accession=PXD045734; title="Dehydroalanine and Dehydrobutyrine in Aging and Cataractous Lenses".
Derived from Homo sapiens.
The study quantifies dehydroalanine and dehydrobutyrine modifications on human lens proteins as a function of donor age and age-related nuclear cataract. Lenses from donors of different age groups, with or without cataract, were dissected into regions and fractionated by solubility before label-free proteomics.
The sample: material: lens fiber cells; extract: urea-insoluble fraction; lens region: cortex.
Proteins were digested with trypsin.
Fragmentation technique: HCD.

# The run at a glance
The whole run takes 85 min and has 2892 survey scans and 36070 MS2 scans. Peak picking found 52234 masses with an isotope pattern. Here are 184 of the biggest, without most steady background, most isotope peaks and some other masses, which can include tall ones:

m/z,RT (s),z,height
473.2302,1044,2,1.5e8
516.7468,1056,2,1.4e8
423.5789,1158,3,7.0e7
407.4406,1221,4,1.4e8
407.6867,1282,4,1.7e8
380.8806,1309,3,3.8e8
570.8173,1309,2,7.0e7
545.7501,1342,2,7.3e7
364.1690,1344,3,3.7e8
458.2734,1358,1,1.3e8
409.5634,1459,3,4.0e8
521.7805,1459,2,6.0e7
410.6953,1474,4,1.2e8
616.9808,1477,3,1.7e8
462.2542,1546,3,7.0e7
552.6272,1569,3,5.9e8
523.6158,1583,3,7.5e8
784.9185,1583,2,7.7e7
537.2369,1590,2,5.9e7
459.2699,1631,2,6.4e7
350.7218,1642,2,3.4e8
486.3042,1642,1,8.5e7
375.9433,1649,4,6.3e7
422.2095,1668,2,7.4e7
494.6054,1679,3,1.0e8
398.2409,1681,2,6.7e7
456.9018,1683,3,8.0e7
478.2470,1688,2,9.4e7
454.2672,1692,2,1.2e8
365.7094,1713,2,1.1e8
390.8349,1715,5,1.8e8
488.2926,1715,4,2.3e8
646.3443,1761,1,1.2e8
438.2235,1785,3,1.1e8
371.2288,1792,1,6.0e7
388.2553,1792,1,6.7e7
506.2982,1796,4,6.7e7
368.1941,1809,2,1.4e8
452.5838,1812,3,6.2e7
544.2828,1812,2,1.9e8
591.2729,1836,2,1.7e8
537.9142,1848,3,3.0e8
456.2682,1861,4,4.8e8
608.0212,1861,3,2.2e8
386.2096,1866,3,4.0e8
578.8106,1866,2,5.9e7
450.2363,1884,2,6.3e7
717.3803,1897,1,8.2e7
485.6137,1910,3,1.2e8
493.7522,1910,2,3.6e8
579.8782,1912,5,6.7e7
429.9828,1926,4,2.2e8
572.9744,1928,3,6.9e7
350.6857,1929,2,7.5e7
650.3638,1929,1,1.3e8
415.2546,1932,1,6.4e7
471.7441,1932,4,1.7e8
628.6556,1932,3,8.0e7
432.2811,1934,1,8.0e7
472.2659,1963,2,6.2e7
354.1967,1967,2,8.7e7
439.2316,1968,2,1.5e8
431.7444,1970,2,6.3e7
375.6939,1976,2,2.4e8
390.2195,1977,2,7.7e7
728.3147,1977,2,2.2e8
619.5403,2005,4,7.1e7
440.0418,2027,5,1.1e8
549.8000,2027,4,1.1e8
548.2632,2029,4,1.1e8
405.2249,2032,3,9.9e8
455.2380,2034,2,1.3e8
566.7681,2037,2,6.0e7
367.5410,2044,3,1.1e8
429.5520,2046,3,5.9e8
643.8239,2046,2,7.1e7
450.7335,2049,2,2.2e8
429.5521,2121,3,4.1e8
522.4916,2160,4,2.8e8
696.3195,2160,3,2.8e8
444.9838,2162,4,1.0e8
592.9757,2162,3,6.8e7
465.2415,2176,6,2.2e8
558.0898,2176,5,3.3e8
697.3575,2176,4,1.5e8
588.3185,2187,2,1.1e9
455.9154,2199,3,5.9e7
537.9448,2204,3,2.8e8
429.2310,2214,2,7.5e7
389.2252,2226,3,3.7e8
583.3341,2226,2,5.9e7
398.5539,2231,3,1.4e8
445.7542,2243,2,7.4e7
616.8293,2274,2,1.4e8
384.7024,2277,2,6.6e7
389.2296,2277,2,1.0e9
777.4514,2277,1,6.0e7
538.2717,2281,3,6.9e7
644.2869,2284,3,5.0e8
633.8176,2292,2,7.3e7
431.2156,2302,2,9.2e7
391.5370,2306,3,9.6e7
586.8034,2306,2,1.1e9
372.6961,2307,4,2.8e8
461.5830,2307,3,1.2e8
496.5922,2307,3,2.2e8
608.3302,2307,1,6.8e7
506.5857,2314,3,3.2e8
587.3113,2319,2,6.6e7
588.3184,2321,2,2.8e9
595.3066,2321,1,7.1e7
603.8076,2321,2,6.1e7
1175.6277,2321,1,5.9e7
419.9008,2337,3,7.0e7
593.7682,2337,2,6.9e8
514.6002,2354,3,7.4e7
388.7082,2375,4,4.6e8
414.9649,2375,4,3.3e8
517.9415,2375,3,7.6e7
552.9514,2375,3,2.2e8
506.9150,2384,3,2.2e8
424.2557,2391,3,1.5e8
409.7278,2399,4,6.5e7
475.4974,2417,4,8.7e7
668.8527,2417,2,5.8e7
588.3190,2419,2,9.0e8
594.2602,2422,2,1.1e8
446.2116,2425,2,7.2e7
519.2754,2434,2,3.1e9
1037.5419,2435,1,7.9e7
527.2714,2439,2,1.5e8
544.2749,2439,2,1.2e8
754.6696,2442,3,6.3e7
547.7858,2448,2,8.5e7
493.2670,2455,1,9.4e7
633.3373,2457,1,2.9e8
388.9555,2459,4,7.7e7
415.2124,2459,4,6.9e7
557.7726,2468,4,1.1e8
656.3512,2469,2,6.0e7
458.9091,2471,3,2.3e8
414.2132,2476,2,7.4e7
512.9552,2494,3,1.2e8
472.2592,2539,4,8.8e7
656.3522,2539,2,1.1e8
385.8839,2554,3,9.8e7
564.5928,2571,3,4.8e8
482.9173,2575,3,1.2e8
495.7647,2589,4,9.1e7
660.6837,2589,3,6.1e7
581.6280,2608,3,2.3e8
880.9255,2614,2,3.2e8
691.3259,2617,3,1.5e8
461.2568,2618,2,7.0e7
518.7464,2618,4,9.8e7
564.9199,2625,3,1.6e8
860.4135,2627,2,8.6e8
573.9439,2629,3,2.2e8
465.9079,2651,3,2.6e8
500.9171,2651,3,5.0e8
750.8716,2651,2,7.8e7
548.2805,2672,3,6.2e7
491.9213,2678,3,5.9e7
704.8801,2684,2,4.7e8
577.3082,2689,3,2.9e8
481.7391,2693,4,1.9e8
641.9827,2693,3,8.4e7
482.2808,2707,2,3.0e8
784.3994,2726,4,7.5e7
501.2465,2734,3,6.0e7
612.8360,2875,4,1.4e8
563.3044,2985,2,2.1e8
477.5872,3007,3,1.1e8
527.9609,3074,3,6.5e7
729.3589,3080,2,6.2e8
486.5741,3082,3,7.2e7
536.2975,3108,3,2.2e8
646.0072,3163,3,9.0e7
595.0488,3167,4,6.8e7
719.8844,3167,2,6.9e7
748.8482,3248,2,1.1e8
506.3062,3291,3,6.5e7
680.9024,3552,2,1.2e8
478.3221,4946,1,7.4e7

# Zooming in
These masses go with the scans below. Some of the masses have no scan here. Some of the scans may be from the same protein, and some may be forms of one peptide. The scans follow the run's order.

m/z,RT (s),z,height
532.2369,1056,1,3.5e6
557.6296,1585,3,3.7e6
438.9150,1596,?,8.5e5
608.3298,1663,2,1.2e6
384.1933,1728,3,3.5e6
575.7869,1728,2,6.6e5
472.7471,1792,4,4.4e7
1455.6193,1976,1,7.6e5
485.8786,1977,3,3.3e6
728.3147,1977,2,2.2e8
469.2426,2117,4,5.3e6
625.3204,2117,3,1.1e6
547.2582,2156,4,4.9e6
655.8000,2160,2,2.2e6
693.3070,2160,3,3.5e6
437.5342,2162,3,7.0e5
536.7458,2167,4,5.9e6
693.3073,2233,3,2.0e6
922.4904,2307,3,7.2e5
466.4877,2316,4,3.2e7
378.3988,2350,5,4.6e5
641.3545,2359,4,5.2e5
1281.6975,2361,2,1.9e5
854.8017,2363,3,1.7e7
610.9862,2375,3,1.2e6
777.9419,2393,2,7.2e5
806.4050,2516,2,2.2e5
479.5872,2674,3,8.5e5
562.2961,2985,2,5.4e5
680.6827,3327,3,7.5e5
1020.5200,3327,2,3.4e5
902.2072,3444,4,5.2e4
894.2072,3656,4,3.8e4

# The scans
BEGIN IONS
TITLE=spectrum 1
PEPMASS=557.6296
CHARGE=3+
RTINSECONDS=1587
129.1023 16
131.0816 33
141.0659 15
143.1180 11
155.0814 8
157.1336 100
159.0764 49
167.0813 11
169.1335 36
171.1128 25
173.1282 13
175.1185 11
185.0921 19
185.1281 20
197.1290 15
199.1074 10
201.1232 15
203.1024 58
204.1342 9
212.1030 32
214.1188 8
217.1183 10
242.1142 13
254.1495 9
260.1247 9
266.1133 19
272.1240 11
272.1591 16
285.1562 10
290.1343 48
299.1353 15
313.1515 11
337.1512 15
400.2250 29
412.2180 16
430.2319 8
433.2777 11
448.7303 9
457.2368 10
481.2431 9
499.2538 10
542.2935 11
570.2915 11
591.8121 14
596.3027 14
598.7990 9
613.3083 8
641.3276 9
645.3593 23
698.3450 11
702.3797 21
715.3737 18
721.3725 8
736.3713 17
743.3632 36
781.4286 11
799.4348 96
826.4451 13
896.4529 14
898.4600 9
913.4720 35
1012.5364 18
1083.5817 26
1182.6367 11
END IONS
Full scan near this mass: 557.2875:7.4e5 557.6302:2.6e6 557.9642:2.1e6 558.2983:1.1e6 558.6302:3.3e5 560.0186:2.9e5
Fragment annotation:
ion	m/z
y1-H2O	129.1023
a2	131.0816
b2-H2O	141.0659
internal VA-CO	143.1180
internal PG	155.0814
b2	159.0764
internal VA	171.1128
internal TV-CO	173.1282
internal TV	201.1232
y2	204.1342
b3-H2O	212.1030
internal VN	214.1188
internal SAT-H2O	242.1142
internal ATV-H2O	254.1495
internal SAT	260.1247
internal ATV	272.1591
internal AVN	285.1562
b4-H2O	299.1353
y8²⁺	400.2250
y4	433.2777
y9-NH3²⁺	448.7303
y9²⁺	457.2368
internal PDTKG	499.2538
y11²⁺	542.2935
b7-H2O	570.2915
internal PGPDTK	596.3027
b8-H2O	641.3276
y6	645.3593
y7	702.3797
y15²⁺	721.3725
y8-H2O	781.4286
y8	799.4348
y9-NH3	896.4529
y9	913.4720
y10	1012.5364
y11	1083.5817
y12	1182.6367
Match: ASASATVAVNPGPDTKGK
Probability: 0.99

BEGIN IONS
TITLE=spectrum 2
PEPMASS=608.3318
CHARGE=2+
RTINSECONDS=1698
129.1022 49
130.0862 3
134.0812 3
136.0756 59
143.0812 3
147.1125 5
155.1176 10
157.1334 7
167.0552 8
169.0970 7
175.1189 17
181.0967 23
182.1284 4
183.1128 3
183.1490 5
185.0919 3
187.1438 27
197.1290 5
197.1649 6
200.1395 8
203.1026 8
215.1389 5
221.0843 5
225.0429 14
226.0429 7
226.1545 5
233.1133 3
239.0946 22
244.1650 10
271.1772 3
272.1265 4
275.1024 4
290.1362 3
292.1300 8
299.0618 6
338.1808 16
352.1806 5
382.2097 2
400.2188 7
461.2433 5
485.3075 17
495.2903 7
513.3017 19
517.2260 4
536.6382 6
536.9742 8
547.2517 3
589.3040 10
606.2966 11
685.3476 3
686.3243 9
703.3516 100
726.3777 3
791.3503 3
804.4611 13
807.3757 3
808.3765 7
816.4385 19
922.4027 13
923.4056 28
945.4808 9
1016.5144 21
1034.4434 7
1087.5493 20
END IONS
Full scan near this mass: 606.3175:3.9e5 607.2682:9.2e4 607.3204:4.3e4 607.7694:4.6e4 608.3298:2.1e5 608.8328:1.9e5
Fragment annotation:
ion	m/z
imm. Y	136.0756
internal AA	143.0812
y1	175.1189
b2-H2O	182.1284
b2-NH3	183.1128
b2	200.1395
b3	271.1772
internal AAE	272.1265
y2	338.1808
y6²⁺	352.1806
b4-H2O	382.2097
b4	400.2188
a5	485.3075
b5-H2O	495.2903
b5	513.3017
y5	606.2966
y6-NH3	686.3243
y6	703.3516
y7	816.4385
y8	945.4808
y9	1016.5144
y10	1087.5493
Match: KAAELPPGNYR
Probability: 0.99

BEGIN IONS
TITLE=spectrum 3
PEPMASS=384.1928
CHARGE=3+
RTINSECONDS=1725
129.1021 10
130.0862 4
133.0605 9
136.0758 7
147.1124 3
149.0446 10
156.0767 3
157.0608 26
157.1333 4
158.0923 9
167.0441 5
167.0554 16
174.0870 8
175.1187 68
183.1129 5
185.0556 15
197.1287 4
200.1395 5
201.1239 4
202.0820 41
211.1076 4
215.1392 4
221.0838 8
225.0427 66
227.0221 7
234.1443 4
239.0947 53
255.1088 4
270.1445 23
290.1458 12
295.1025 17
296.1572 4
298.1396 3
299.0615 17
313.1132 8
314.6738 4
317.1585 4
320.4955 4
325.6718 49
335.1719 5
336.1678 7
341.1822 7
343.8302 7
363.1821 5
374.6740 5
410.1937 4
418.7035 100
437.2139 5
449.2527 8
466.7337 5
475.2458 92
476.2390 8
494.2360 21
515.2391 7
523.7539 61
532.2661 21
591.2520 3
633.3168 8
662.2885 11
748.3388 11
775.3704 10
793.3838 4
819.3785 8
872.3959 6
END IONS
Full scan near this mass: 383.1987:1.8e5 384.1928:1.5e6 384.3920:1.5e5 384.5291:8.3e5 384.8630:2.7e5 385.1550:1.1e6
Fragment annotation:
ion	m/z
y1-NH3	158.0923
a2	174.0870
y1	175.1187
b2-NH3	185.0556
b2	202.0820
y2	290.1458
b3-NH3	298.1396
y5-NH3²⁺	317.1585
y5²⁺	325.6718
y6-NH3²⁺	374.6740
y7-NH3²⁺	410.1937
y7²⁺	418.7035
y3	437.2139
y8-NH3²⁺	466.7337
y8²⁺	475.2458
y4	494.2360
y9-NH3²⁺	523.7539
y9²⁺	532.2661
y6-NH3	748.3388
y7-NH3	819.3785
Match: SNLADRGFDR
Probability: 0.99

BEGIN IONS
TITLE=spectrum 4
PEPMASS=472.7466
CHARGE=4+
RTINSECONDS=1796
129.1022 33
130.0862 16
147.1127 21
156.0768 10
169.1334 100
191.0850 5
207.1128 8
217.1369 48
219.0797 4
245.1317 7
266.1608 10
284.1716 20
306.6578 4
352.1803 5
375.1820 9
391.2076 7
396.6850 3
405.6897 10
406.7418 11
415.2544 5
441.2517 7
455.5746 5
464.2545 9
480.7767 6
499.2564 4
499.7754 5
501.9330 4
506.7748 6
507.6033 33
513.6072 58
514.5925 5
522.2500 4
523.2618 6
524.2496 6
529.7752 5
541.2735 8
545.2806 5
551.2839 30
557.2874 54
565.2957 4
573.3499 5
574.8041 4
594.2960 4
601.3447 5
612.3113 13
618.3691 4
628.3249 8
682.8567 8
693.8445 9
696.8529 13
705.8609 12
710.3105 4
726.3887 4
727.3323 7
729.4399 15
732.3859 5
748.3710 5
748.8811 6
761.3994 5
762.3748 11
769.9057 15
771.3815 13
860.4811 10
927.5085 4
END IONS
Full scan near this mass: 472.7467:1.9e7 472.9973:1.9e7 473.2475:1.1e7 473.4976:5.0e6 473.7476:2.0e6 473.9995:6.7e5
Fragment annotation:
ion	m/z
y1-H2O	129.1022
y1-NH3	130.0862
y1	147.1127
y3²⁺	207.1128
a2	217.1369
b2	245.1317
y2-H2O	266.1608
y2	284.1716
y5²⁺	306.6578
internal SFR	391.2076
y8²⁺	522.2500
y4-H2O	523.2618
y4-NH3	524.2496
y4	541.2735
y5-H2O	594.2960
y5	612.3113
y11-NH3²⁺	696.8529
y6-NH3	710.3105
y6	727.3323
b6	732.3859
y12-H2O²⁺	769.9057
Match: LMSFRPIK(cam)MDAQEHK
Probability: 0.40
Also possible: LMSFRPIKM(cam)DAQEHK - 0.30
Localization is not certain.

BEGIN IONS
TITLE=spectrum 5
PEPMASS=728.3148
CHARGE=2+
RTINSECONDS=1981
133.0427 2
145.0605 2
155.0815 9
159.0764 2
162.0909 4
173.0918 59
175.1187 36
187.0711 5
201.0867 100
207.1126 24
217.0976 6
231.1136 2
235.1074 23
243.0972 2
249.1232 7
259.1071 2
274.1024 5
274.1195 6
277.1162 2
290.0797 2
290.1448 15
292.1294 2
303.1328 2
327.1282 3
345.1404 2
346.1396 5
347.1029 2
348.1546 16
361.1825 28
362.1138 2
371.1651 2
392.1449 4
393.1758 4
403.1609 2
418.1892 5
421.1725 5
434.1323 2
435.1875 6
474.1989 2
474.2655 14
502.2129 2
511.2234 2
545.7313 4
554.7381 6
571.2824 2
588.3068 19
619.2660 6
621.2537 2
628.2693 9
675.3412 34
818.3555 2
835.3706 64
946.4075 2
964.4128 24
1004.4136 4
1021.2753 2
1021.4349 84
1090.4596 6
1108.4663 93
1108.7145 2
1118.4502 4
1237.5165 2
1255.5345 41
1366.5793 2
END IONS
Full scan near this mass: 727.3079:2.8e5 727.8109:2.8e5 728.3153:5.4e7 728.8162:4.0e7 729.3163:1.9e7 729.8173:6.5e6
Fragment annotation:
ion	m/z
imm. C(cam)	133.0427
internal SG	145.0605
internal GE-CO	159.0764
a2	173.0918
y1	175.1187
internal GE	187.0711
b2	201.0867
internal FS-CO	207.1126
internal FS-H2O	217.0976
internal FS	235.1074
internal EF-CO	249.1232
internal EF-H2O	259.1071
internal SGE	274.1024
internal FSG-H2O	274.1195
internal EF	277.1162
internal EC(cam)	290.0797
y2	290.1448
internal FSG	292.1294
internal GEC(cam)	347.1029
b3	348.1546
y3	361.1825
internal C(cam)SN	362.1138
y7²⁺	418.1892
internal EFSG	421.1725
internal SGEC(cam)	434.1323
b4	435.1875
b5-H2O	474.1989
y4	474.2655
y9-H2O²⁺	502.2129
y9²⁺	511.2234
y10-H2O²⁺	545.7313
y10²⁺	554.7381
y5-NH3	571.2824
y5	588.3068
y11-H2O²⁺	619.2660
b6	621.2537
y11²⁺	628.2693
y6	675.3412
y7	835.3706
y8-H2O	946.4075
y8	964.4128
y9-NH3	1004.4136
y9	1021.4349
y10-H2O	1090.4596
y10	1108.4663
y11-H2O	1237.5165
y11	1255.5345
Match: AEFSGEC(cam)SNLADR
Probability: 0.99

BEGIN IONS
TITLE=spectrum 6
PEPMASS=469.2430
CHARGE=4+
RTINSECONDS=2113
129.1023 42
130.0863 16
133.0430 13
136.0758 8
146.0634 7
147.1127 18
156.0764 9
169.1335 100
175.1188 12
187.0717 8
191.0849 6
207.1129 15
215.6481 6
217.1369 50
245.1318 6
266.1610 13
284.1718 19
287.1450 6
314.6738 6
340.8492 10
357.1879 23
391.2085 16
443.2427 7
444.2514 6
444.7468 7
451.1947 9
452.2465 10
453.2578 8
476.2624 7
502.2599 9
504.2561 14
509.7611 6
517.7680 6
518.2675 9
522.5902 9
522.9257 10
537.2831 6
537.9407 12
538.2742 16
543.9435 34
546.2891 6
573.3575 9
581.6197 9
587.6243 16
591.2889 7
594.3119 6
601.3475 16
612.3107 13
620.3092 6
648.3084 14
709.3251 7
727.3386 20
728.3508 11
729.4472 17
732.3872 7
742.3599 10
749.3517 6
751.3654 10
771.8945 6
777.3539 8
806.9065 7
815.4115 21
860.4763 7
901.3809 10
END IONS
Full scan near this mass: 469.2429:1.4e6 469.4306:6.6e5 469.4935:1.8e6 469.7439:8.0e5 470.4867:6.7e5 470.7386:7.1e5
Fragment annotation: none
Match: unassigned

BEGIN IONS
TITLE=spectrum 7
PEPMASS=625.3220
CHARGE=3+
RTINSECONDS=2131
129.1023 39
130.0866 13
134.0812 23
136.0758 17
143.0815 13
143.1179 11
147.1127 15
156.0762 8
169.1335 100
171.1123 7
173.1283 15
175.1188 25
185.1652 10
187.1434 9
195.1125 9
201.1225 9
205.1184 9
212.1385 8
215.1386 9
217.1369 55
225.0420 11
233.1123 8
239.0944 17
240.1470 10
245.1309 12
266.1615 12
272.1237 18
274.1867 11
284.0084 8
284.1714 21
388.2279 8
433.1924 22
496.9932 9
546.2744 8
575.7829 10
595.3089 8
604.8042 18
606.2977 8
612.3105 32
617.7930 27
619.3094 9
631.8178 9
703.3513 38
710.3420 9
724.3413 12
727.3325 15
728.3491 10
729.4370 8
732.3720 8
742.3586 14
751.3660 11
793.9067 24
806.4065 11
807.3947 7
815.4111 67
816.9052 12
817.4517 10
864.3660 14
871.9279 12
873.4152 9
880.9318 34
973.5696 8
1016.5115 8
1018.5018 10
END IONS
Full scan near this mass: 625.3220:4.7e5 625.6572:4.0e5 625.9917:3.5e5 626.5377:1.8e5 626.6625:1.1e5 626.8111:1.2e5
Fragment annotation:
ion	m/z
y1-H2O	129.1023
y1-NH3	130.0866
y1	147.1127
a2	217.1369
b2	245.1309
y2-H2O	266.1615
y2	284.1714
y5	612.3105
p-H2O³⁺	619.3094
b10²⁺	631.8178
y6	727.3325
y13-H2O²⁺	806.4065
y13²⁺	815.4111
y14-H2O²⁺	871.9279
y14²⁺	880.9318
Match: LMSFRPIK(carb)MDAQEHK
Probability: 0.70

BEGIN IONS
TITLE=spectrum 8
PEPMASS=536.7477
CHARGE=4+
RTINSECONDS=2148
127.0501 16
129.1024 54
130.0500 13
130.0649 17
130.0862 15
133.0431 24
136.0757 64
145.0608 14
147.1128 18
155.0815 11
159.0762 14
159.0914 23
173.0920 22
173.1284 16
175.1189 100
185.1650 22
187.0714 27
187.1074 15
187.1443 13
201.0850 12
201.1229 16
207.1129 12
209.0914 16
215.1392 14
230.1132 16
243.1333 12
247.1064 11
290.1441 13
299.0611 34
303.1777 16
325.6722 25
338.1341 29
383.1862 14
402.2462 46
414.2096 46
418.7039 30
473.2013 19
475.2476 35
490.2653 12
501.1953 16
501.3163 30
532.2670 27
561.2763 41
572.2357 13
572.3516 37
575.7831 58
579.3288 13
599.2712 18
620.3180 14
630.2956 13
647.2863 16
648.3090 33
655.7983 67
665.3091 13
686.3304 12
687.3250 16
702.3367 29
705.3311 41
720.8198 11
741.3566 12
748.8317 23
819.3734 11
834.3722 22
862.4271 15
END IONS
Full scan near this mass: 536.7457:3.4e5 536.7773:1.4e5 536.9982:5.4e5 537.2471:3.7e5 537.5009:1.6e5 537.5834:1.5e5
Relative to scan 3, this peptide measures about 993.41 Da heavier. Recurring here: scan 3's y1, y2, y5²⁺, y7²⁺, y8²⁺ and y9²⁺.
Fragment annotation:
ion	m/z
internal SG-H2O	127.0501
imm. C(cam)	133.0431
internal SG	145.0608
internal GE-CO	159.0762
internal AE-CO	173.0920
y1	175.1189
internal GE	187.0714
internal AE	201.0850
y2	290.1441
y5²⁺	325.6722
y6²⁺	383.1862
b3	414.2096
y7²⁺	418.7039
y8²⁺	475.2476
y9²⁺	532.2670
b4	561.2763
y10²⁺	575.7831
a5	620.3180
b5-H2O	630.2956
y11-NH3²⁺	647.2863
b5	648.3090
y11²⁺	655.7983
b6-H2O	687.3250
b6	705.3311
y13²⁺	748.8317
y7-NH3	819.3734
b7	834.3722
Match: (cam)-RAEFSGEC(cam)SNLADRGFDR
Probability: 0.70

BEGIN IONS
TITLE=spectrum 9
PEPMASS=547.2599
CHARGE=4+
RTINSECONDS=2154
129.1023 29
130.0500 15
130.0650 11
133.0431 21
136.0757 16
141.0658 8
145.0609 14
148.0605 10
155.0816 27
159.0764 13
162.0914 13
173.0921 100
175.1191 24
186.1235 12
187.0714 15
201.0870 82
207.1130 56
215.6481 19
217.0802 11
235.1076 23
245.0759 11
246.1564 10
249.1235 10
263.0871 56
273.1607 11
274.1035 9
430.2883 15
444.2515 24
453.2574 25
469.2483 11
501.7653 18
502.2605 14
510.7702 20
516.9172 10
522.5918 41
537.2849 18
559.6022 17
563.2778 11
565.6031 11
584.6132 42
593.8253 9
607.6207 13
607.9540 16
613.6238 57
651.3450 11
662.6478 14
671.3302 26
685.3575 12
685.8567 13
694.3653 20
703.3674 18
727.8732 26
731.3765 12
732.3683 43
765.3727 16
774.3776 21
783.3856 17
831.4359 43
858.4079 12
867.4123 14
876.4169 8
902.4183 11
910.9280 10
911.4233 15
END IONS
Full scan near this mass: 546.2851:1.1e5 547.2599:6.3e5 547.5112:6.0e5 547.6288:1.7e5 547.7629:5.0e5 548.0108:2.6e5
Against scan 5, this peptide measures about 730.40 Da heavier. Recurring here: that scan's b2 and y1. Shifted by that mass, divided by the ion's charge: scan 5's y7²⁺ to 783.3856 (y13²⁺ here), y9²⁺ to 876.4169 (y15²⁺ here).
Fragment annotation:
ion	m/z
imm. C(cam)	133.0431
internal SG	145.0609
internal GE-CO	159.0764
a2	173.0921
y1	175.1191
internal GE	187.0714
b2	201.0870
internal FS-CO	207.1130
y3²⁺	215.6481
internal FS	235.1076
y4²⁺	273.1607
internal SGE	274.1035
y3	430.2883
y7-H2O²⁺	444.2515
y7²⁺	453.2574
y12³⁺	469.2483
y8-H2O²⁺	501.7653
y8-NH3²⁺	502.2605
y8²⁺	510.7702
y13³⁺	522.5918
y9-H2O²⁺	537.2849
y14³⁺	565.6031
y15³⁺	584.6132
y10-H2O²⁺	593.8253
y16³⁺	613.6238
y11-NH3²⁺	651.3450
y17³⁺	662.6478
y12-H2O²⁺	694.3653
y12²⁺	703.3674
y13-H2O²⁺	774.3776
y13²⁺	783.3856
y15-H2O²⁺	867.4123
y15²⁺	876.4169
y16-H2O²⁺	910.9280
y16-NH3²⁺	911.4233
Match: AEFSGEC(cam)SNLADRGFDRVR
Probability: 0.99

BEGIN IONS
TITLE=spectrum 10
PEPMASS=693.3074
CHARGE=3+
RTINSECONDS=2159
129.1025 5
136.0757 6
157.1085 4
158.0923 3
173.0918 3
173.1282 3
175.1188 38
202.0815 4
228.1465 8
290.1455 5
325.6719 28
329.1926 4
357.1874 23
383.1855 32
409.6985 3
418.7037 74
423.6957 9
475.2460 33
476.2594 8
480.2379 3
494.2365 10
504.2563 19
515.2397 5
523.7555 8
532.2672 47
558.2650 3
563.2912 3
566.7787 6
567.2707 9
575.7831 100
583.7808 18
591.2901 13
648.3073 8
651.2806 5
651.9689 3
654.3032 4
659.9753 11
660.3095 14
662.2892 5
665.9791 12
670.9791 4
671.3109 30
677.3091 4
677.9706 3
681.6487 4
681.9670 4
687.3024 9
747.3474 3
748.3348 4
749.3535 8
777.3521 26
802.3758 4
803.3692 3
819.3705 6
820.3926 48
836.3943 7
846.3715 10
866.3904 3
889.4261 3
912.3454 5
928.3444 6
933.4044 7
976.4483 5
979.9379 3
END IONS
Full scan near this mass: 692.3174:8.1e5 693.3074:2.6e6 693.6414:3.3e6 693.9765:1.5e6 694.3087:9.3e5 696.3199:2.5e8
Against scan 3, the neutral mass is about 927.34 Da heavier. Shared peaks include scan 3's y1, y2, y4, y5²⁺, y7²⁺, y8²⁺ and y9²⁺.
Fragment annotation:
ion	m/z
y1-H2O	157.1085
y1-NH3	158.0923
y1	175.1188
internal SN	202.0815
b2	228.1465
y2	290.1455
y5²⁺	325.6719
a3	329.1926
b3	357.1874
y6²⁺	383.1855
y7-H2O²⁺	409.6985
y7²⁺	418.7037
y8²⁺	475.2460
a4	476.2594
y4	494.2365
b4	504.2563
y9-NH3²⁺	523.7555
y9²⁺	532.2672
a5	563.2912
y10-H2O²⁺	566.7787
y10-NH3²⁺	567.2707
y10²⁺	575.7831
b5	591.2901
b6	648.3073
y11²⁺	651.2806
p-H2O³⁺	687.3024
y6-H2O	747.3474
y6-NH3	748.3348
a7	749.3535
b7	777.3521
y7-NH3	819.3705
y7	836.3943
b8	928.3444
Match: RAEFSGEC(triox)SNLADRGFDR
Probability: 0.90

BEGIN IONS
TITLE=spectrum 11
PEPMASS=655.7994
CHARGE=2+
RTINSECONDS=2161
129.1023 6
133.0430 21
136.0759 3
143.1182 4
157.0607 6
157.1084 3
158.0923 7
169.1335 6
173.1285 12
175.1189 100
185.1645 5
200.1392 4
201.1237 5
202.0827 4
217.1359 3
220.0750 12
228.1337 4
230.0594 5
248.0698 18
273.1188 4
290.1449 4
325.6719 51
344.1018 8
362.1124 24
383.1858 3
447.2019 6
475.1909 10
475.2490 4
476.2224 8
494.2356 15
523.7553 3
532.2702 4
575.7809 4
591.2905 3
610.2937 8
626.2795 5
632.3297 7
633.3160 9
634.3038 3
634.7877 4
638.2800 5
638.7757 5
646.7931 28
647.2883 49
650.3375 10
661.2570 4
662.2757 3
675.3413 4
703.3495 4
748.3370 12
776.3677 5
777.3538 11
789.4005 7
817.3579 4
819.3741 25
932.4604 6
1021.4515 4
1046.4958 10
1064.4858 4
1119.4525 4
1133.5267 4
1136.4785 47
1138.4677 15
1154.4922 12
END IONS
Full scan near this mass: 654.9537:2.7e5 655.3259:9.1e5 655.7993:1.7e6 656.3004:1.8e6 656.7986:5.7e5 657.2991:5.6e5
Against scan 3, the neutral mass is about 160.03 Da heavier. Recurring here: that scan's y1, y2, y4, y5²⁺, y8²⁺ and y9²⁺. Shifted by that mass: scan 3's b2 to 362.1124 (b3 here).
Fragment annotation:
ion	m/z
a1	133.0430
y1-H2O	157.1084
y1-NH3	158.0923
y1	175.1189
internal NL-CO	200.1392
internal SN	202.0827
a2	220.0750
internal NL	228.1337
b2-H2O	230.0594
b2	248.0698
y2-NH3	273.1188
y2	290.1449
y5²⁺	325.6719
b3-H2O	344.1018
b3	362.1124
y6²⁺	383.1858
y8²⁺	475.2490
y4-H2O	476.2224
y4	494.2356
y9-NH3²⁺	523.7553
y9²⁺	532.2702
y10²⁺	575.7809
y5-H2O	632.3297
y5-NH3	633.3160
p-H2O²⁺	646.7931
p-NH3²⁺	647.2883
y5	650.3375
b6	661.2570
y6-NH3	748.3370
b7	817.3579
y7-NH3	819.3741
y8-NH3	932.4604
b9	1021.4515
y9-NH3	1046.4958
b10-NH3	1119.4525
y10-NH3	1133.5267
b10	1136.4785
Match: C(cam)SNLADRGFDR
Probability: 0.99

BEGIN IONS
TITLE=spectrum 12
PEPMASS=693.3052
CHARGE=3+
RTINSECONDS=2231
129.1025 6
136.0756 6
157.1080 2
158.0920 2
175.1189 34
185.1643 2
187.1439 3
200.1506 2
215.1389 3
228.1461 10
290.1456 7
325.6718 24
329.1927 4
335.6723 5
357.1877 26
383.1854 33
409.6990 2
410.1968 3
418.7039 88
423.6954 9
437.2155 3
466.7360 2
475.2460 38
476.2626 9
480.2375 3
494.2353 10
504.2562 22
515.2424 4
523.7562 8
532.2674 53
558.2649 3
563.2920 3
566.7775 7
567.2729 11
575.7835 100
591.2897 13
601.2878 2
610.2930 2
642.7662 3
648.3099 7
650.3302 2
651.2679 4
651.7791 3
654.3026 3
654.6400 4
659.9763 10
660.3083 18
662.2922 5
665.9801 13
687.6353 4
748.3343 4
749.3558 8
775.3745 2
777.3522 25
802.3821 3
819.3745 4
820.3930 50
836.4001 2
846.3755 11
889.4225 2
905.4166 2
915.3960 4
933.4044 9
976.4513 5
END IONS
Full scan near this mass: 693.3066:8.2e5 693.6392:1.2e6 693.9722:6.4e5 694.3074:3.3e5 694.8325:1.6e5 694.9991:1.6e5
Same precursor as scan 10. The peaks in common include scan 10's y4, y5²⁺, y6²⁺, y7, y7²⁺, y8²⁺, y9²⁺ and y10²⁺.
Fragment annotation:
ion	m/z
y1-H2O	157.1080
y1-NH3	158.0920
y1	175.1189
a2	200.1506
b2	228.1461
y2	290.1456
y5²⁺	325.6718
a3	329.1927
b3	357.1877
y6²⁺	383.1854
y7-H2O²⁺	409.6990
y7²⁺	418.7039
y3	437.2155
y8-NH3²⁺	466.7360
y8²⁺	475.2460
a4	476.2626
y4	494.2353
b4	504.2562
y9-NH3²⁺	523.7562
y9²⁺	532.2674
a5	563.2920
y10-H2O²⁺	566.7775
y10-NH3²⁺	567.2729
y10²⁺	575.7835
b5	591.2897
y11-NH3²⁺	642.7662
b6	648.3099
y5	650.3302
p-NH3³⁺	687.6353
y6-NH3	748.3343
a7	749.3558
b7	777.3522
y7-NH3	819.3745
y7	836.4001
Match: RAEFSGEC(triox)SNLADRGFDR
Probability: 0.90

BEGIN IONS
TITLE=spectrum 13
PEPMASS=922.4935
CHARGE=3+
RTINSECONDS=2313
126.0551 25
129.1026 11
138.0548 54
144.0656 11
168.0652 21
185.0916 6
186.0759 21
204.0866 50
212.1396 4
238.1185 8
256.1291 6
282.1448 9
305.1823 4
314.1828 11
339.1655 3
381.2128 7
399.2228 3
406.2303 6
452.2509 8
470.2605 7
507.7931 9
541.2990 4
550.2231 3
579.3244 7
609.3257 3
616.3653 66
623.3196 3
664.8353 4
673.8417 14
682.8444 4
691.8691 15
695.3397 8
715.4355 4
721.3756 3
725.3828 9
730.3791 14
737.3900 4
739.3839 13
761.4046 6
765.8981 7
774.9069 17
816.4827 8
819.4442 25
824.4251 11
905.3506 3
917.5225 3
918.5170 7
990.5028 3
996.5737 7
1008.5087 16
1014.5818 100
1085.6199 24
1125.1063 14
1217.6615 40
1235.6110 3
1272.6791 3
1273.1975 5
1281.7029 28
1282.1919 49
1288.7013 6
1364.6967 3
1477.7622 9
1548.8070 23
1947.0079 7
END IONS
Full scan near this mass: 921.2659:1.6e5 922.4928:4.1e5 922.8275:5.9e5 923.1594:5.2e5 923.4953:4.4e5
Fragment annotation:
ion	m/z
y1-H2O	129.1026
HexNAc fragment oxonium	138.0548
HexNAc fragment oxonium	144.0656
HexNAc-2H2O oxonium	168.0652
internal SP	185.0916
HexNAc-H2O oxonium	186.0759
HexNAc oxonium	204.0866
internal PGT-H2O	238.1185
internal PGT	256.1291
internal PSP	282.1448
y3	305.1823
b4	314.1828
internal PSPG	339.1655
internal PTTV	399.2228
y4	406.2303
internal PGTTL	470.2605
y10²⁺	507.7931
internal PGTTLA	541.2990
b7	579.3244
y6	616.3653
b15-H2O²⁺	623.3196
b16-H2O²⁺	673.8417
b16²⁺	682.8444
y7	715.4355
b17-H2O²⁺	730.3791
b9	737.3900
b17²⁺	739.3839
b18-H2O²⁺	765.8981
b18²⁺	774.9069
y8	816.4827
b10	824.4251
y9	917.5225
b12-H2O	990.5028
y10-H2O	996.5737
b12	1008.5087
y10	1014.5818
y11	1085.6199
y24²⁺	1125.1063
Y0²⁺	1281.7029
b17	1477.7622
b18	1548.8070
b22	1947.0079
Match: GKGAPPAGTSPSPGTTLAPTTVPITSAK + O-linked sugar of composition HexNAc1 (+203.079 Da) (site open)
Probability: 0.90

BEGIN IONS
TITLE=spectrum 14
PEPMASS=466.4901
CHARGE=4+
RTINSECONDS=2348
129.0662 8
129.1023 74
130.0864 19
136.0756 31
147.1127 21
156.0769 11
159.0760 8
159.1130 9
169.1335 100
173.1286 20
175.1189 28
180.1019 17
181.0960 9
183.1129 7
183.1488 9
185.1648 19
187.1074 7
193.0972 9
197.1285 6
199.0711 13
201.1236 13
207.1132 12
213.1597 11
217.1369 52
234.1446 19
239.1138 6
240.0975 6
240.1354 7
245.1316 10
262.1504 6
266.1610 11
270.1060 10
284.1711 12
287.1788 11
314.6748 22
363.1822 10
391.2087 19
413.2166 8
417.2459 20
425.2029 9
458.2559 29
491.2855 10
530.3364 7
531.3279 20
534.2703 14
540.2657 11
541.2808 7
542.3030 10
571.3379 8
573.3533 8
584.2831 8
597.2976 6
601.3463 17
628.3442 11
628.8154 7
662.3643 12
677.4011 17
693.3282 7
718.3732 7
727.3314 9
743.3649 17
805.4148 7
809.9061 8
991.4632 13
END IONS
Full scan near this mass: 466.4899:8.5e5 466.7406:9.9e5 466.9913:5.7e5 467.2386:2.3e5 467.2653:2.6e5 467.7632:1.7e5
Fragment annotation:
ion	m/z
y1-H2O	129.1023
y1-NH3	130.0864
y1	147.1127
y4³⁺	181.0960
y3²⁺	207.1132
a2	217.1369
b2	245.1316
y2-H2O	266.1610
y2	284.1711
y3	413.2166
y13³⁺	540.2657
y4	541.2808
y6	727.3314
y13²⁺	809.9061
Match: LMSFRP(ox)IKM(ox)DAQEHK
Probability: 0.35

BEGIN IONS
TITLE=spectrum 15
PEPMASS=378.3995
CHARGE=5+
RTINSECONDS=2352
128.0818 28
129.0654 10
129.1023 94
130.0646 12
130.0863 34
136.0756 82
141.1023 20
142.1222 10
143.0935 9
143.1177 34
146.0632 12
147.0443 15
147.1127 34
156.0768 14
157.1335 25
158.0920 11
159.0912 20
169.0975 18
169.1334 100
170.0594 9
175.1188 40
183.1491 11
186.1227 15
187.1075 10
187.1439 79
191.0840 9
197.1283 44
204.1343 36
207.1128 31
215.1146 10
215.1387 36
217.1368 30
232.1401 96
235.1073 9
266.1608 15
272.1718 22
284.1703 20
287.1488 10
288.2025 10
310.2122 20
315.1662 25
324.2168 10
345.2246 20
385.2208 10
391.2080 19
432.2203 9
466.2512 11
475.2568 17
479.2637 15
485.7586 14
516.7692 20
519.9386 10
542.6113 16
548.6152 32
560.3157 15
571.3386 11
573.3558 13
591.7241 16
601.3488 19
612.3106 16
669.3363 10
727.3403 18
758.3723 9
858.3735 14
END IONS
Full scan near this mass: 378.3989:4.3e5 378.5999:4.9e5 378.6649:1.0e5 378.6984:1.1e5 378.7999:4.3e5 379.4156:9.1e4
Fragment annotation:
ion	m/z
y1-H2O	129.1023
y1-NH3	130.0863
a1	143.1177
y1	147.1127
y3²⁺	207.1128
y2-H2O	266.1608
y2	284.1703
y5	612.3106
y6	727.3403
y7	858.3735
Match: (cam)-LMSFRPIKMDAQEHK
Probability: 0.55
Also possible: LMSFRPIK(cam)MDAQEHK - 0.15
Localization is not certain.

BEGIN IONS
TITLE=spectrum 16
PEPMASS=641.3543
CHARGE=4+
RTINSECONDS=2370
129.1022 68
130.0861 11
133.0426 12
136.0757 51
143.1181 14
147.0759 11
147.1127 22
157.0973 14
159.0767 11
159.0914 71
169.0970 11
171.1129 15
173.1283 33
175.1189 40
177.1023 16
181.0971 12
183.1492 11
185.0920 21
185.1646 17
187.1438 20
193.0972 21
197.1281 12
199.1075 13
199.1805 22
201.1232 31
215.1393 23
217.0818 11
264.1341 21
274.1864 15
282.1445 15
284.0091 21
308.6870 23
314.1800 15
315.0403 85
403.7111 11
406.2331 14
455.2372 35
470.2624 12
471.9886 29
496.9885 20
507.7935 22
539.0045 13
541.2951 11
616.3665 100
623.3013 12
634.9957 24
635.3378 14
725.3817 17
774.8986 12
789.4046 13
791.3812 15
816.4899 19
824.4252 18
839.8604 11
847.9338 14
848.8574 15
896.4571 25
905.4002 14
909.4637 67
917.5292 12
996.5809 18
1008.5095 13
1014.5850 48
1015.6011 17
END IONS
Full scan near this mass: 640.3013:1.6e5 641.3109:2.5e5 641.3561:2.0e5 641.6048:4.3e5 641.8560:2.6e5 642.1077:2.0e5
Fragment annotation:
ion	m/z
y1-H2O	129.1022
y1-NH3	130.0861
y1	147.1127
b2-NH3	169.0970
y2-NH3	201.1232
internal PSP-H2O	264.1341
internal PSP	282.1445
y6²⁺	308.6870
b4	314.1800
b10-H2O²⁺	403.7111
y4	406.2331
internal PGTTL	470.2624
y10²⁺	507.7935
internal PGTTLA	541.2951
y6	616.3665
b18²⁺	774.8986
y8	816.4899
b10	824.4252
y9	917.5292
y10-H2O	996.5809
b12	1008.5095
y10	1014.5850
Match: GKGAPPAGTSPSPGTTLAPTTVPITSAK
Probability: 0.90

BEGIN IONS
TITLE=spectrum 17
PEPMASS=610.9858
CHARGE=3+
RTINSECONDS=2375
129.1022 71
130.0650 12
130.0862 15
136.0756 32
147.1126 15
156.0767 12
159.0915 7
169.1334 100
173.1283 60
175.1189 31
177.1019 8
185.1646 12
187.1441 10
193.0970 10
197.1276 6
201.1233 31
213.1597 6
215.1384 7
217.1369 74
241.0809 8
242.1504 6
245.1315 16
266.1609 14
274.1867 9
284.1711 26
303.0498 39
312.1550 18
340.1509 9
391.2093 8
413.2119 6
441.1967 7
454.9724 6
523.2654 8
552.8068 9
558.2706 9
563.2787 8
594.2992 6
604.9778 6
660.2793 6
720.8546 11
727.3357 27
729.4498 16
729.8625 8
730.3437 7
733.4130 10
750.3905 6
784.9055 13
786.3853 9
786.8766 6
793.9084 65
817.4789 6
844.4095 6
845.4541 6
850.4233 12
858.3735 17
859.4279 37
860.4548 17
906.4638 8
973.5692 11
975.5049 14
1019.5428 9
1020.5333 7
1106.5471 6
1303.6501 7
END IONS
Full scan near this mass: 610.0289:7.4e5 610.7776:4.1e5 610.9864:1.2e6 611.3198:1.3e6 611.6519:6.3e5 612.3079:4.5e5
Fragment annotation:
ion	m/z
y1-H2O	129.1022
y1-NH3	130.0862
y1	147.1126
a2	217.1369
b2	245.1315
y2-H2O	266.1609
y2	284.1711
internal SFR	391.2093
y3	413.2119
y4-H2O	523.2654
b9²⁺	552.8068
y5-H2O	594.2992
p-H2O³⁺	604.9778
y6	727.3357
y12²⁺	750.3905
y13-H2O²⁺	784.9055
y13²⁺	793.9084
y14-H2O²⁺	850.4233
y7	858.3735
y14²⁺	859.4279
b8	973.5692
Match: LMSFRPIKMDAQEHK
Probability: 0.99

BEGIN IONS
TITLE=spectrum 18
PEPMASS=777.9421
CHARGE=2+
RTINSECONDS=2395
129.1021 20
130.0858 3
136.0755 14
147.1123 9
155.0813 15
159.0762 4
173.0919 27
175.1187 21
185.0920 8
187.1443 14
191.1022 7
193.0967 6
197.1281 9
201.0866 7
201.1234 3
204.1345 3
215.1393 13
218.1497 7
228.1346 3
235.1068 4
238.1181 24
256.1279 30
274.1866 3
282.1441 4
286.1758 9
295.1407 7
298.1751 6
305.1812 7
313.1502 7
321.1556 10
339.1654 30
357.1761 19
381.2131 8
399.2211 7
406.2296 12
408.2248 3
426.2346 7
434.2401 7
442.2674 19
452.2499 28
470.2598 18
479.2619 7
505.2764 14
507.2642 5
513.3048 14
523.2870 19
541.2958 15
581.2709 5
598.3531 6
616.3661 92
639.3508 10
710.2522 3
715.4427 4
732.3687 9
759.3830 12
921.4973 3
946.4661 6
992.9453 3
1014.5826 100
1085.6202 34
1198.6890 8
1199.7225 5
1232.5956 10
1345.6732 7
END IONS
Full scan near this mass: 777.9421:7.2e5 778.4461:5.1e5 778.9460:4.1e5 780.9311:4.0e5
Compared with scan 16, the neutral mass is about 1007.52 Da lighter. Recurring here: scan 16's y1, y4, y6 and y10.
Fragment annotation:
ion	m/z
y1-H2O	129.1021
y1-NH3	130.0858
y1	147.1123
b2	155.0813
internal GT	159.0762
internal TL-CO	187.1443
internal VP	197.1281
y2-NH3	201.1234
internal TL	215.1393
y2	218.1497
a3	228.1346
b3-H2O	238.1181
b3	256.1279
internal TLA	286.1758
internal TVP	298.1751
y3	305.1812
b4-H2O	339.1654
b4	357.1761
internal PTTV	399.2211
y4	406.2296
a5	442.2674
b5-H2O	452.2499
b5	470.2598
a6	513.3048
b6-H2O	523.2870
b6	541.2958
y6-H2O	598.3531
y6	616.3661
b10-H2O	921.4973
y10	1014.5826
y11	1085.6202
Match: PGTTLAPTTVPITSAK
Probability: 0.99

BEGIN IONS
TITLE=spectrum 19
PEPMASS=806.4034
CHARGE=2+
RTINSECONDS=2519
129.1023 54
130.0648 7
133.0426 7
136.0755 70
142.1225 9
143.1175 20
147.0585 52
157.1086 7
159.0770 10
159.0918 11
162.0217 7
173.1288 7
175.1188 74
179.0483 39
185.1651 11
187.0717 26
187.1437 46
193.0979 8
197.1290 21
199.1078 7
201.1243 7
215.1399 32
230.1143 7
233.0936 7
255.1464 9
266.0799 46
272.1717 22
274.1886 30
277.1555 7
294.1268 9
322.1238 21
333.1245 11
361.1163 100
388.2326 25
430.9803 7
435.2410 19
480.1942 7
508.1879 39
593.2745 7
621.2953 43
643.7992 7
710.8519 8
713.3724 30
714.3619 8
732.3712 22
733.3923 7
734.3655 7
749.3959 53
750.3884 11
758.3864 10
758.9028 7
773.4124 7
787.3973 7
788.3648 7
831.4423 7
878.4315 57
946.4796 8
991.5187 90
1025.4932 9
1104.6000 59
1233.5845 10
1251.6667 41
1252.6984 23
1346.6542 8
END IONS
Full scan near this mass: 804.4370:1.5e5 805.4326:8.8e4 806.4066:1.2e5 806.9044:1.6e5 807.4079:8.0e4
Fragment annotation: none
Match: not identified

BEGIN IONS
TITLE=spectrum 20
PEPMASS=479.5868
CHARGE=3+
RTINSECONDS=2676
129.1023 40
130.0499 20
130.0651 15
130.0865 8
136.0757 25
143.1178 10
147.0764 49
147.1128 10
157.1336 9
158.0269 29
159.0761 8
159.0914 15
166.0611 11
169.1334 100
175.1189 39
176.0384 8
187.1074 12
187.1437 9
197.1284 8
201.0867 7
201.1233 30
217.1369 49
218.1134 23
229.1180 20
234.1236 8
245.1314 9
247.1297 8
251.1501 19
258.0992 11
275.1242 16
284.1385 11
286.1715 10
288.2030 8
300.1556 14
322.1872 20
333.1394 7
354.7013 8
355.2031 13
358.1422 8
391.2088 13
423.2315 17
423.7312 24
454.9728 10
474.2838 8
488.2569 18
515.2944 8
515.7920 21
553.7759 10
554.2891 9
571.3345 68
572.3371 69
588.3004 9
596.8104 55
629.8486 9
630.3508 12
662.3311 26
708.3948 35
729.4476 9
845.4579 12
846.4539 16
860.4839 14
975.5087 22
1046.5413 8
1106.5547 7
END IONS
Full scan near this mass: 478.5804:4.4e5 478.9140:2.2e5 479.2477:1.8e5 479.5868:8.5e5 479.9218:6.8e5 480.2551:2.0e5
Against scan 17, the neutral mass is about 394.20 Da lighter. Recurring here: that scan's b2. Shifted by that mass, divided by the ion's charge: scan 17's y6 to 333.1394 (y3 here), y13²⁺ to 596.8104 (y10²⁺ here), y14²⁺ to 662.3311 (y11²⁺ here).
Fragment annotation:
ion	m/z
y1-NH3	130.0499
y1	147.0764
y2-NH3	201.0867
a2	217.1369
y2	218.1134
b2	245.1314
y3	333.1394
internal SFR	391.2088
internal IKMD	488.2569
y10-NH3²⁺	588.3004
y10²⁺	596.8104
y11²⁺	662.3311
Match: LMSFRPIKMDAQ
Probability: 0.99

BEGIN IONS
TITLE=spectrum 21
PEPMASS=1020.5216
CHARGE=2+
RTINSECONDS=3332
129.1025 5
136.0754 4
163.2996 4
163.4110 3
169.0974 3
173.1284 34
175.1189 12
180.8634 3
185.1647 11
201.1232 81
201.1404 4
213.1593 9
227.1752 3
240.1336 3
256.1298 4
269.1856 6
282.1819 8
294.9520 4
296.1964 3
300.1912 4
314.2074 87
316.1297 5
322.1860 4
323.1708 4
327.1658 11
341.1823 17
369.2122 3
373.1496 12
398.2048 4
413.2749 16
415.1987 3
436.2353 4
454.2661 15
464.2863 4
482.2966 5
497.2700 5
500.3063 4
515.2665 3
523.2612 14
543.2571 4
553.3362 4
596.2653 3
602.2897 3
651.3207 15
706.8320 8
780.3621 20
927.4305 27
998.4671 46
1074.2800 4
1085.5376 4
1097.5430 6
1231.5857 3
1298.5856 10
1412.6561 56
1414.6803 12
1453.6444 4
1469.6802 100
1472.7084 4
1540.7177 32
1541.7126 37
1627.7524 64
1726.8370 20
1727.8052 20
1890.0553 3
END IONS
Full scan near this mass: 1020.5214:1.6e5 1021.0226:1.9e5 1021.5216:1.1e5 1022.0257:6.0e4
Fragment annotation:
ion	m/z
a2	173.1284
y1	175.1189
internal IV-CO	185.1647
b2	201.1232
internal IV	213.1593
internal II	227.1752
internal IVS-H2O	282.1819
b3-H2O	296.1964
internal IVS	300.1912
b3	314.2074
internal PW(diox)	316.1297
y2	322.1860
internal GPW(diox)	373.1496
b4	413.2749
internal PW(diox)V	415.1987
b5-H2O	482.2966
b5	500.3063
y4	523.2612
b6-H2O	553.3362
y5	651.3207
y11²⁺	706.8320
y6	780.3621
y7	927.4305
y8	998.4671
y9	1097.5430
y10-NH3	1298.5856
y11	1412.6561
y12	1469.6802
y13	1540.7177
y13 13C	1541.7126
y14	1627.7524
Match: SIIVSAGPW(diox)VAFEQSNFR
Probability: 0.90

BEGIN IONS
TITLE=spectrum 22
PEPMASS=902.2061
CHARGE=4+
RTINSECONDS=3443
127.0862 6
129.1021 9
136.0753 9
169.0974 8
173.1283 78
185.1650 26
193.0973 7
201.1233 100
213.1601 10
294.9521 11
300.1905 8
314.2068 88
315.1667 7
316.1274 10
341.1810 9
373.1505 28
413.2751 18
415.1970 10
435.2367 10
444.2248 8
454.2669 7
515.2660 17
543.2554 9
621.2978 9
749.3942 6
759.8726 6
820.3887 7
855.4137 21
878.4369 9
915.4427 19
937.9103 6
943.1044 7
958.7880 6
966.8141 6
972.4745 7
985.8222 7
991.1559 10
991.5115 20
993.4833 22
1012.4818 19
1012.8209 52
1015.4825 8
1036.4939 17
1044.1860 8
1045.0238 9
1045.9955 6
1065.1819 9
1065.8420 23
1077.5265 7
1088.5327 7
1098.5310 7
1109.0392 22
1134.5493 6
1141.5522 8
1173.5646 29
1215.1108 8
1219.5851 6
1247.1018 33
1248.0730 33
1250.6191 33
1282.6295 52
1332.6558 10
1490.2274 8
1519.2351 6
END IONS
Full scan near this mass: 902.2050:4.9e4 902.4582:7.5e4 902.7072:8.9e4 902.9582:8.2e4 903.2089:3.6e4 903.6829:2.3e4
Compared with scan 21, the neutral mass is about 1565.77 Da heavier. Shared peaks include that scan's b2, b3 and b4.
Fragment annotation:
ion	m/z
imm. Y	136.0753
a2	173.1283
internal IV-CO	185.1650
b2	201.1233
internal IV	213.1601
internal IVS	300.1905
b3	314.2068
internal EKG	315.1667
internal PW(diox)	316.1274
internal GPW(diox)	373.1505
b4	413.2751
internal PW(diox)V	415.1970
y3	435.2367
y5	621.2978
y6	749.3942
y21³⁺	855.4137
y7	878.4369
y8	991.5115
y24³⁺	993.4833
y25³⁺	1012.4818
y25³⁺ 13C	1012.8209
y17-NH3²⁺	1036.4939
y17²⁺	1045.0238
y27³⁺	1065.1819
y18²⁺	1109.0392
y19²⁺	1173.5646
y20²⁺	1247.1018
y21-CH4SO²⁺	1250.6191
y21²⁺	1282.6295
Match: SIIVSAGPW(diox)VAFEQSNFRGEM(ox)FILEKGEYPR
Probability: 0.80

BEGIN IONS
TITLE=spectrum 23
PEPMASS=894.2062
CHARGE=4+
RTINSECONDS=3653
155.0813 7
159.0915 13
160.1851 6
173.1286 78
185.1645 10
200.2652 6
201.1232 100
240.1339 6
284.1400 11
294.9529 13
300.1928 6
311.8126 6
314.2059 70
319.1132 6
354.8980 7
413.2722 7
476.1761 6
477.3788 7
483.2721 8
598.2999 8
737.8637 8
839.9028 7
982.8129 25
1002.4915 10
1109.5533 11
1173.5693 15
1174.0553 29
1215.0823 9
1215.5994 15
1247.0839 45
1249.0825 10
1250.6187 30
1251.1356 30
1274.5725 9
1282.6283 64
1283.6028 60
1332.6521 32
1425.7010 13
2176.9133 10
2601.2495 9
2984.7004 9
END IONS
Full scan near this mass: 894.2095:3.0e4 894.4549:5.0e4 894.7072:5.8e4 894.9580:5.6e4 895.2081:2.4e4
Fragment annotation:
ion	m/z
internal GP	155.0813
imm. W	159.0915
a2	173.1286
b2	201.1232
internal PW	284.1400
internal IVS	300.1928
b3	314.2059
b4	413.2722
y24³⁺	982.8129
y19²⁺	1173.5693
y20²⁺	1247.0839
y21-CH4SO²⁺	1250.6187
y21²⁺	1282.6283
b23-NH3²⁺	1283.6028
Match: SIIVSAGPWVAFEQSNFRGEM(ox)FILEKGEYPR
Probability: 0.35
Also possible: SIIVSAGPWVAFEQSNFRGEMFILEKGEYP(ox)R - 0.05
Localization is not certain.

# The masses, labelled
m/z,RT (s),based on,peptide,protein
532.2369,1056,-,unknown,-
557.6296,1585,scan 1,ASASATVAVNPGPDTKGK,CRYBB1
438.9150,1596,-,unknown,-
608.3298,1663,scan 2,KAAELPPGNYR,CRYBB1
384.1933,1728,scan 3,SNLADRGFDR,CRYBB1
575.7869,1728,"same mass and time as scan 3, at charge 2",SNLADRGFDR,CRYBB1
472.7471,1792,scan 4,LMSFRPIK(cam)MDAQEHK (only a guess),"CRYBB1, if the peptide is right"
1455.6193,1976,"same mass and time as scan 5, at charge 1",AEFSGEC(cam)SNLADR,CRYBB1
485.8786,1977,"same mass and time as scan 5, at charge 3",AEFSGEC(cam)SNLADR,CRYBB1
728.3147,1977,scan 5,AEFSGEC(cam)SNLADR,CRYBB1
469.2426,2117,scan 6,unknown,-
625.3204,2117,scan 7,LMSFRPIK(carb)MDAQEHK (uncertain),"CRYBB1, if the peptide is right"
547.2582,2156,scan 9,AEFSGEC(cam)SNLADRGFDRVR,CRYBB1
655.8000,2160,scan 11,C(cam)SNLADRGFDR,CRYBB1
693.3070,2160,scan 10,RAEFSGEC(triox)SNLADRGFDR,CRYBB1
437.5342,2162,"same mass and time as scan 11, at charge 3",C(cam)SNLADRGFDR,CRYBB1
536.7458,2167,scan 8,(cam)-RAEFSGEC(cam)SNLADRGFDR (uncertain),"CRYBB1, if the peptide is right"
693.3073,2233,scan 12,RAEFSGEC(triox)SNLADRGFDR,CRYBB1
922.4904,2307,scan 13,GKGAPPAGTSPSPGTTLAPTTVPITSAK with O-linked sugar of composition HexNAc1 (+203.079 Da); the site is not settled,CRYBB1
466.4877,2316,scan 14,LMSFRP(ox)IKM(ox)DAQEHK (only a guess),"CRYBB1, if the peptide is right"
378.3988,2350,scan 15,(cam)-LMSFRPIKMDAQEHK (uncertain),"CRYBB1, if the peptide is right"
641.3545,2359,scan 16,GKGAPPAGTSPSPGTTLAPTTVPITSAK,CRYBB1
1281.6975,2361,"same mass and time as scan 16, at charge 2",GKGAPPAGTSPSPGTTLAPTTVPITSAK,CRYBB1
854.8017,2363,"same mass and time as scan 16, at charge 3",GKGAPPAGTSPSPGTTLAPTTVPITSAK,CRYBB1
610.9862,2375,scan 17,LMSFRPIKMDAQEHK,CRYBB1
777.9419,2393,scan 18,PGTTLAPTTVPITSAK,CRYBB1
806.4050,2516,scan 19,unknown,-
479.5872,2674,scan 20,LMSFRPIKMDAQ,CRYBB1
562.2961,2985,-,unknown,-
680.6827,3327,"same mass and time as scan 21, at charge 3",SIIVSAGPW(diox)VAFEQSNFR,CRYBB1
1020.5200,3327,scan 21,SIIVSAGPW(diox)VAFEQSNFR,CRYBB1
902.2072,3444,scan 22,SIIVSAGPW(diox)VAFEQSNFRGEM(ox)FILEKGEYPR (uncertain),"CRYBB1, if the peptide is right"
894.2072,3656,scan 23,SIIVSAGPWVAFEQSNFRGEM(ox)FILEKGEYPR (only a guess),"CRYBB1, if the peptide is right"

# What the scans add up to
- Scans 1, 2, 3, 5, 9, 10, 11, 12, 13, 16, 17, 18, 20 and 21: 12 peptides of Beta-crystallin B1 (CRYBB1, P53674). These scans cover residues 7-60, 73-110 and 136-150 of its 252 residues. Scans 4, 7, 8, 14, 15, 22 and 23 may belong here too.